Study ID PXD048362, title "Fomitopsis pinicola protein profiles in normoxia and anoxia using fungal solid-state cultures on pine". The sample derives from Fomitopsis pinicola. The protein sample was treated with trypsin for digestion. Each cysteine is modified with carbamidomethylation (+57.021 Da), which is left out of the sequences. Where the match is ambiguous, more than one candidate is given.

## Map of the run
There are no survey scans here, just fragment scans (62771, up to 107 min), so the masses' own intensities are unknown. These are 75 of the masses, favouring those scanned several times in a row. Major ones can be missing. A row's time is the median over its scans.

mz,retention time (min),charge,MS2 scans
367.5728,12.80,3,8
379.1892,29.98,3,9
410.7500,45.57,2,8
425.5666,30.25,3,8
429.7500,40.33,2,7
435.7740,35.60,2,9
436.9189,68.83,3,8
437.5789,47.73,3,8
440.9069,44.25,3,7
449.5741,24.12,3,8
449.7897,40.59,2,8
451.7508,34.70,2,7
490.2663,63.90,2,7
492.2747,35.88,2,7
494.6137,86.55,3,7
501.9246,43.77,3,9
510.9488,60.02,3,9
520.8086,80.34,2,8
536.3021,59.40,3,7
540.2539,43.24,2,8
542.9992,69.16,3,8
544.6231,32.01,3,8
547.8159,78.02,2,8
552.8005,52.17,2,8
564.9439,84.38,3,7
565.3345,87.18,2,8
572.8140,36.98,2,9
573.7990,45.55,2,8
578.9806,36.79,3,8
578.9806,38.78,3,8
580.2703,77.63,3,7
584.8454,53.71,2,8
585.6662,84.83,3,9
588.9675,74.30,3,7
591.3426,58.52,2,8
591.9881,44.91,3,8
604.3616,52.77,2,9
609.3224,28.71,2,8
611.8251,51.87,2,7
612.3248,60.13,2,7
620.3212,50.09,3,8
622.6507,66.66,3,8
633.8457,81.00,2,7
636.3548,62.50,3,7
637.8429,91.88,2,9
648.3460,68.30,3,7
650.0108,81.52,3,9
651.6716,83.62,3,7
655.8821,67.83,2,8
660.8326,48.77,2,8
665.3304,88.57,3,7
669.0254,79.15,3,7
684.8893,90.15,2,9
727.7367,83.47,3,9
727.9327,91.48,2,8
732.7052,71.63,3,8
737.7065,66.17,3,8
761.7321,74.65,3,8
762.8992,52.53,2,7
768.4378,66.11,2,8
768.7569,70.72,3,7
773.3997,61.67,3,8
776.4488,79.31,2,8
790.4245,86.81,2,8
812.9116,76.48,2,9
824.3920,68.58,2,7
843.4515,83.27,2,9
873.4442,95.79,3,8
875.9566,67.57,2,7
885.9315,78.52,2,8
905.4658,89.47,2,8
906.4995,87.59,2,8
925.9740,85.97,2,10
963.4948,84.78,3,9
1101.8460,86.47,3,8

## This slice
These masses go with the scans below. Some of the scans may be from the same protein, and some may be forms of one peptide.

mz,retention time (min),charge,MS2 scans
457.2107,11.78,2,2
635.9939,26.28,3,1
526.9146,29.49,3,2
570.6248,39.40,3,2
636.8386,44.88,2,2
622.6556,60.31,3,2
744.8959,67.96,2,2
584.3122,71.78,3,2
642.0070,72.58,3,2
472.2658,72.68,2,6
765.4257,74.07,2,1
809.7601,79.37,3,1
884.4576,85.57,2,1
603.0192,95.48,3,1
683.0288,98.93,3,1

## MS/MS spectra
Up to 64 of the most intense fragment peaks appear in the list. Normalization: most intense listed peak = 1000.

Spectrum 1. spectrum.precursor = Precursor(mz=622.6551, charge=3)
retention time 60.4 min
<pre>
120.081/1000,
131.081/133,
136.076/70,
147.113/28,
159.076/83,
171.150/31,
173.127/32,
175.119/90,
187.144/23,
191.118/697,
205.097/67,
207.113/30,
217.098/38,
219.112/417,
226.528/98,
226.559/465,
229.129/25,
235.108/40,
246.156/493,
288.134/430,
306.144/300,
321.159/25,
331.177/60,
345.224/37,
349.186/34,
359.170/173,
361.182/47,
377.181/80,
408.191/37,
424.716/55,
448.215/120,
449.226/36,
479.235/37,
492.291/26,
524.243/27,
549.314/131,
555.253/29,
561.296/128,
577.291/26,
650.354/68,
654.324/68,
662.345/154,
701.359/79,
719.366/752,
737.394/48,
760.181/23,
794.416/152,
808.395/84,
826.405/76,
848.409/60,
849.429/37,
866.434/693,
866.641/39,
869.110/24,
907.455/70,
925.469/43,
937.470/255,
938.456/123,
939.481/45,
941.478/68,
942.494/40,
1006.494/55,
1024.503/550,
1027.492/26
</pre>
ID: SATTGHVATVFGSTGFLGR, 99%
Identified fragments:
| m/z | ion |
|---|---|
| 120.081 | F immonium |
| 131.081 | a2 |
| 159.076 | b2 |
| 175.119 | y1 |
| 345.224 | y3 |
| 492.291 | y4 |
| 549.314 | y5 |
| 555.253 | b6 |
| 650.354 | y6 |
| 654.324 | b7 |
| 737.394 | y7 |
| 794.416 | y8 |
| 808.395 | b9-H2O |
| 826.405 | b9 |
| 907.455 | b10-H2O |
| 925.469 | b10 |
| 941.478 | y9 |
Likely also present: AFSAFGTLSDAR (2+, m/z 621.81): b2 219.112, y2 246.156, b3 306.144, y3 361.182, b4 377.181, y4 448.215, y5 561.296, y6 662.345, y7 719.366, y8 866.434, y9 937.470, y10 1024.503

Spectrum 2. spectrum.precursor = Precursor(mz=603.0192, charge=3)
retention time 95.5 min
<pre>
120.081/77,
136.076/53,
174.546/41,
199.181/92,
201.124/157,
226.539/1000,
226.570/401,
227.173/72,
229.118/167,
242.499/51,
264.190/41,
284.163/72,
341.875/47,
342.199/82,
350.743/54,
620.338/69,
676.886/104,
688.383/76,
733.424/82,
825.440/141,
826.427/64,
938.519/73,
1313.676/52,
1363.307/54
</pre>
ID: DLLLISTLLHQSQAVR, 90%
Identified fragments:
| m/z | ion |
|---|---|
| 201.124 | a2 |
| 229.118 | b2 |
| 342.199 | b3 |
| 620.338 | y11++ |
| 676.886 | y12++ |
| 688.383 | y6 |
| 733.424 | y13++ |
| 825.440 | y7 |
| 938.519 | y8 |

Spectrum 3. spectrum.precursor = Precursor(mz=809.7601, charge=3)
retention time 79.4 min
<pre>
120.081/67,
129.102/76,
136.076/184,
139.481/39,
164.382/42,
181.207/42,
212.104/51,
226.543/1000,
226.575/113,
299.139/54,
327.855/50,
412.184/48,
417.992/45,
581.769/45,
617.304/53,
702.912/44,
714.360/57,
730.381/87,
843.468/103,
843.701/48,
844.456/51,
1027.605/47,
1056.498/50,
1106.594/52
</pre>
ID: [Acetyl]-AQTSPDQKVQFQALLLANEQR, 60%
Identified fragments:
| m/z | ion |
|---|---|
| 120.081 | F immonium |
| 412.184 | b4-H2O |
| 617.304 | y5 |
| 730.381 | y6 |
| 843.468 | y7 |
| 1027.605 | y9 |

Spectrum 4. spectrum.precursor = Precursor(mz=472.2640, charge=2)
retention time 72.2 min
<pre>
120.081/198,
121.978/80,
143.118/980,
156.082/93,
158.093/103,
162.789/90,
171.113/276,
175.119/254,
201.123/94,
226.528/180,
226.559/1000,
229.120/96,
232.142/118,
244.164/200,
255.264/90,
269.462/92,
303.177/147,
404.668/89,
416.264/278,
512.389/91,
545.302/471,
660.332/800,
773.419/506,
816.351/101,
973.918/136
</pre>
ID: GLLDELAGR, 99%
Identified fragments:
| m/z | ion |
|---|---|
| 143.118 | a2 |
| 158.093 | y1-NH3 |
| 171.113 | b2 |
| 175.119 | y1 |
| 201.123 | internal LD-CO |
| 229.120 | internal LD |
| 232.142 | y2 |
| 303.177 | y3 |
| 416.264 | y4 |
| 545.302 | y5 |
| 660.332 | y6 |
| 773.419 | y7 |

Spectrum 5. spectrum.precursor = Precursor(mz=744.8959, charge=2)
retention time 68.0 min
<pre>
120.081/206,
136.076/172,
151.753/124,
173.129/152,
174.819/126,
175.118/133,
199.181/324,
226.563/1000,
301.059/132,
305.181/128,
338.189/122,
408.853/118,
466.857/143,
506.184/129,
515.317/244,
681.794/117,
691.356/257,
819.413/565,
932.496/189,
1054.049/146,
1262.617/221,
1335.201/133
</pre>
ID: LLDNTIQSLGQMR, 90%
Identified fragments:
| m/z | ion |
|---|---|
| 175.118 | y1 |
| 199.181 | a2 |
| 691.356 | y6 |
| 819.413 | y7 |
| 932.496 | y8 |
| 1262.617 | y11 |

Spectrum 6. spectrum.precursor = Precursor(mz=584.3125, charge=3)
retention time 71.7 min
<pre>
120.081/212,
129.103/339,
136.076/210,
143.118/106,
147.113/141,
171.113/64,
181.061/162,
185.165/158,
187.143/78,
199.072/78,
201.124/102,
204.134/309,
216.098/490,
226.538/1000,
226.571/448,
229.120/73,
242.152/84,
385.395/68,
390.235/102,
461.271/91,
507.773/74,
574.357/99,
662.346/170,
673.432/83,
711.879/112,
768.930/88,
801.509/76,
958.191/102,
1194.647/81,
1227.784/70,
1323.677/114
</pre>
ID: SQLVEDYDKVLASVGK, 99%
Identified fragments:
| m/z | ion |
|---|---|
| 129.103 | y1-H2O |
| 136.076 | Y immonium |
| 147.113 | y1 |
| 199.072 | b2-NH3 |
| 201.124 | internal VE-CO |
| 204.134 | y2 |
| 216.098 | b2 |
| 229.120 | internal VE |
| 242.152 | internal QL |
| 390.235 | y4 |
| 461.271 | y5 |
| 574.357 | y6 |
| 662.346 | y12++ |
| 673.432 | y7 |
| 711.879 | y13++ |
| 801.509 | y8 |
| 1194.647 | y11 |
| 1323.677 | y12 |

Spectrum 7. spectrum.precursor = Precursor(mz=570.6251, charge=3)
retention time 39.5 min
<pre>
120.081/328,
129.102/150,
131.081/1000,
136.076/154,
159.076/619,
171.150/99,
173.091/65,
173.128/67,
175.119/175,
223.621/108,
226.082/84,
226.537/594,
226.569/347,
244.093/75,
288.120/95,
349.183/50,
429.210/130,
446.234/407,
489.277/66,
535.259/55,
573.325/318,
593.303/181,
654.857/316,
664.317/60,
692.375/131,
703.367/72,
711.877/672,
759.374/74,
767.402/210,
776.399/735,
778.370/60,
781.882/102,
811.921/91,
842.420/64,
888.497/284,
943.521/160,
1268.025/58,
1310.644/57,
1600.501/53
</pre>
ID: SAENYTRPVVFPSSR, 99%
Identified fragments:
| m/z | ion |
|---|---|
| 120.081 | F immonium |
| 131.081 | a2 |
| 136.076 | Y immonium |
| 159.076 | b2 |
| 175.119 | y1 |
| 223.621 | y4++ |
| 226.082 | internal EN-H2O |
| 244.093 | internal EN |
| 288.120 | b3 |
| 349.183 | y3 |
| 429.210 | y4-NH3 |
| 446.234 | y4 |
| 535.259 | internal NYTR |
| 573.325 | y10++ |
| 593.303 | y5 |
| 654.857 | y11++ |
| 692.375 | y6 |
| 703.367 | y12-NH3++ |
| 711.877 | y12++ |
| 759.374 | b14-H2O++ |
| 776.399 | y13++ |
| 811.921 | y14++ |
| 888.497 | y8 |

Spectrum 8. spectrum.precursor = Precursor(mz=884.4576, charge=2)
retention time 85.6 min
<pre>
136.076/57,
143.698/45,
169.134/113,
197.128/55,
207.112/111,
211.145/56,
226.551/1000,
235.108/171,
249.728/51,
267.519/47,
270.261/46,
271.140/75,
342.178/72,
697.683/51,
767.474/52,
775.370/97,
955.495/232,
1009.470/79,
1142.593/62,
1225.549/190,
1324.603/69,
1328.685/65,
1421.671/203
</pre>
ID: AAQAVWWPALSPDEVK, 60%
Identified fragments:
| m/z | ion |
|---|---|
| 271.140 | b3 |
| 342.178 | b4 |
| 955.495 | y9 |

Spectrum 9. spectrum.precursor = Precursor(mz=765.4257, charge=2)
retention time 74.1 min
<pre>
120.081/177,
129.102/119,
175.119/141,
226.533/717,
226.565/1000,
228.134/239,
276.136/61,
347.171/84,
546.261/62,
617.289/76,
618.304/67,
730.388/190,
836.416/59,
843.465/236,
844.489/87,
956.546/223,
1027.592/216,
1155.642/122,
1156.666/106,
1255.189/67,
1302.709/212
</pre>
ID: VQFQALLLANEQR, 99%
Identified fragments:
| m/z | ion |
|---|---|
| 120.081 | F immonium |
| 175.119 | y1 |
| 228.134 | b2 |
| 347.171 | internal FQA |
| 546.261 | y4 |
| 617.289 | y5 |
| 730.388 | y6 |
| 843.465 | y7 |
| 956.546 | y8 |
| 1027.592 | y9 |
| 1155.642 | y10 |
| 1302.709 | y11 |

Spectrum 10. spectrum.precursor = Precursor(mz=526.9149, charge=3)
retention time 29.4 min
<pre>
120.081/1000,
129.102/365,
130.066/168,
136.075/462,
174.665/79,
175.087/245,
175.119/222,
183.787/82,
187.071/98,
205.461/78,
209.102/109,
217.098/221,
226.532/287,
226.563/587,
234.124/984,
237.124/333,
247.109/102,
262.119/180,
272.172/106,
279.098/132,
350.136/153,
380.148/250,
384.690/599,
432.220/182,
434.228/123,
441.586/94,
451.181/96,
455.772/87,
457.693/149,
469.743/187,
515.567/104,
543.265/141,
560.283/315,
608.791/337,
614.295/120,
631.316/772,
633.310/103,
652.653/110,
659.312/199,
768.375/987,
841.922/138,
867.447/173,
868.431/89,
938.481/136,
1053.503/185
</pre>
ID: NFTYDAVHAQGAER, 99%
Identified fragments:
| m/z | ion |
|---|---|
| 120.081 | F immonium |
| 136.075 | Y immonium |
| 175.119 | y1 |
| 187.071 | internal DA |
| 209.102 | internal HA |
| 234.124 | a2 |
| 262.119 | b2 |
| 279.098 | internal YD |
| 350.136 | internal YDA |
| 380.148 | internal TYD |
| 384.690 | y7++ |
| 432.220 | y4 |
| 434.228 | y8++ |
| 451.181 | internal TYDA |
| 469.743 | y9++ |
| 560.283 | y5 |
| 608.791 | y11++ |
| 614.295 | y6-NH3 |
| 631.316 | y6 |
| 659.312 | y12++ |
| 768.375 | y7 |
| 867.447 | y8 |
| 938.481 | y9 |
| 1053.503 | y10 |

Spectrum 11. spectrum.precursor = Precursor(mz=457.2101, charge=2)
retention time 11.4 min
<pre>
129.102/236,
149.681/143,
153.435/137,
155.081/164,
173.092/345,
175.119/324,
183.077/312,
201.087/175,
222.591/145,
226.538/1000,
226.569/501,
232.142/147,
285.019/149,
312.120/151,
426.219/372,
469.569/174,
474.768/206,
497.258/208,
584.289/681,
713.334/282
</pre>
ID: EAESAGHGR, 99%
Identified fragments:
| m/z | ion |
|---|---|
| 173.092 | a2 |
| 175.119 | y1 |
| 183.077 | b2-H2O |
| 201.087 | b2 |
| 232.142 | y2 |
| 312.120 | b3-H2O |
| 426.219 | y4 |
| 497.258 | y5 |
| 584.289 | y6 |
| 713.334 | y7 |

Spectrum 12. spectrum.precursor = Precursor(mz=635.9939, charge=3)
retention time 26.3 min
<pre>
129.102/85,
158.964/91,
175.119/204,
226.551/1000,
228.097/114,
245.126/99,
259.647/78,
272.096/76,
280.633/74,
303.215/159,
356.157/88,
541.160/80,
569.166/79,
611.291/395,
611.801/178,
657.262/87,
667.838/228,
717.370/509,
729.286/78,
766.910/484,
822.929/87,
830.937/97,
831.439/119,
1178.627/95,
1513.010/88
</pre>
ID: SGTQVVIPYREEDEKR, 90%
Identified fragments:
| m/z | ion |
|---|---|
| 175.119 | y1 |
| 228.097 | b3-H2O |
| 303.215 | y2 |
| 356.157 | b4-H2O |
| 611.291 | y9++ |
| 667.838 | y10++ |
| 717.370 | y11++ |
| 766.910 | y12++ |
| 830.937 | y13++ |
| 831.439 | y13++ iso1 |

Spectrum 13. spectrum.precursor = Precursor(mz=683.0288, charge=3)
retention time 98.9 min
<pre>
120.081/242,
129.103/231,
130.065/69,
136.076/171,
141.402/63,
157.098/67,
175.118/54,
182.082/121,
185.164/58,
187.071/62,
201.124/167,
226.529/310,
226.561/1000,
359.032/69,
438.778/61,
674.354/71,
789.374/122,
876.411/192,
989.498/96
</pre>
ID: GVAAYDAILLALSDAEEVAR, 90%
Identified fragments:
| m/z | ion |
|---|---|
| 129.103 | a2 |
| 136.076 | Y immonium |
| 157.098 | b2 |
| 175.118 | y1 |
| 674.354 | y6 |
| 789.374 | y7 |
| 876.411 | y8 |
| 989.498 | y9 |

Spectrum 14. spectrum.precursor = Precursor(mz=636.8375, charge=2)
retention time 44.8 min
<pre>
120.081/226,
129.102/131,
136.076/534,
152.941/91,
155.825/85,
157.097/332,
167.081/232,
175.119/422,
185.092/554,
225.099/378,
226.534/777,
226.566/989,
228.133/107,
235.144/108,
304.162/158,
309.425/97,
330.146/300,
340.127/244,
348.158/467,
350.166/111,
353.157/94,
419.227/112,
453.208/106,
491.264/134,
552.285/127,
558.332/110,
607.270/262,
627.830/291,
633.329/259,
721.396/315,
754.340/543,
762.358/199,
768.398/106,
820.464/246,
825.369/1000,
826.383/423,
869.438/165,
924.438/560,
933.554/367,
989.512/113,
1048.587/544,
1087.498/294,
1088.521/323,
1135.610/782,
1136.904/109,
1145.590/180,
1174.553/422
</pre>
ID: HSDIVYNLVGR, 99%
Identified fragments:
| m/z | ion |
|---|---|
| 136.076 | Y immonium |
| 175.119 | y1 |
| 225.099 | b2 |
| 340.127 | b3 |
| 453.208 | b4 |
| 552.285 | b5 |
| 558.332 | y5 |
| 627.830 | parent-H2O++ |
| 721.396 | y6 |
| 820.464 | y7 |
| 933.554 | y8 |
| 1048.587 | y9 |
| 1135.610 | y10 |

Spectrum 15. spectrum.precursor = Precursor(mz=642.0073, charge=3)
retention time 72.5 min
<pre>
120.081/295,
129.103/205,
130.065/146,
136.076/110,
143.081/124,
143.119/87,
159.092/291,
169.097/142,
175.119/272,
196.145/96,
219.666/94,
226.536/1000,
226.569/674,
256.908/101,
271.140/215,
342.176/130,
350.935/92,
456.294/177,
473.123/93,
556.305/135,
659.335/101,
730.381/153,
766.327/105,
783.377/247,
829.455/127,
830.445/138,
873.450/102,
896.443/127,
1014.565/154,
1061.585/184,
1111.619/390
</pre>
ID: AAQAVWWPALSPDEVKR, 90%
Identified fragments:
| m/z | ion |
|---|---|
| 143.081 | b2 |
| 159.092 | W immonium |
| 175.119 | y1 |
| 271.140 | b3 |
| 342.176 | b4 |
| 556.305 | y10++ |
| 830.445 | y7 |
| 1014.565 | y9 |
| 1111.619 | y10 |

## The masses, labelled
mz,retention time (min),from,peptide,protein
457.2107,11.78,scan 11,EAESAGHGR,Signal recognition particle subunit SRP68 (S8FI71)
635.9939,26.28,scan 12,SGTQVVIPYREEDEKR,NAD(P)-binding domain-containing protein (S8EYY6)
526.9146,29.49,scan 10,NFTYDAVHAQGAER,NAD(P)-binding domain-containing protein (S8EYY6)
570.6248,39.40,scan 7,SAENYTRPVVFPSSR,NAD(P)-binding domain-containing protein (S8EYY6)
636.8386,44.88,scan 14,HSDIVYNLVGR,NAD(P)-binding domain-containing protein (S8EYY6)
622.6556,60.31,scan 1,SATTGHVATVFGSTGFLGR,NAD(P)-binding domain-containing protein (S8EYY6)
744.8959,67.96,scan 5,LLDNTIQSLGQMR,Signal recognition particle subunit SRP68 (S8FI71)
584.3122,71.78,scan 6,SQLVEDYDKVLASVGK,Signal recognition particle subunit SRP68 (S8FI71)
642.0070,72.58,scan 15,AAQAVWWPALSPDEVKR,NAD(P)-binding domain-containing protein (S8EYY6)
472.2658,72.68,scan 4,GLLDELAGR,Signal recognition particle subunit SRP68 (S8FI71)
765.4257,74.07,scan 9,VQFQALLLANEQR,Signal recognition particle subunit SRP68 (S8FI71)
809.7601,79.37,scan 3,[Acetyl]-AQTSPDQKVQFQALLLANEQR (uncertain),"Signal recognition particle subunit SRP68 (S8FI71), if the peptide is right"
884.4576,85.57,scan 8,AAQAVWWPALSPDEVK (uncertain),"NAD(P)-binding domain-containing protein (S8EYY6), if the peptide is right"
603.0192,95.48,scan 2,DLLLISTLLHQSQAVR,Signal recognition particle subunit SRP68 (S8FI71)
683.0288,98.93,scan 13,GVAAYDAILLALSDAEEVAR,Signal recognition particle subunit SRP68 (S8FI71)

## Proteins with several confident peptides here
- Scans 1, 7, 10, 12, 14 and 15: 6 peptides of NAD(P)-binding domain-containing protein (FOMPIDRAFT_1133771, S8EYY6, Fomitopsis schrenkii). These scans cover residues 44-62, 71-86, 116-126, 132-145, 294-310 and 345-359 of its 373 residues. Scan 8 may belong here too.
- Scans 2, 4, 5, 6, 9, 11 and 13: 7 peptides of Signal recognition particle subunit SRP68 (FOMPIDRAFT_1051844, S8FI71, Fomitopsis schrenkii). These scans cover residues 10-22, 188-196, 245-269, 335-354, 396-411 and 438-450 of its 647 residues. Scan 3 may belong here too.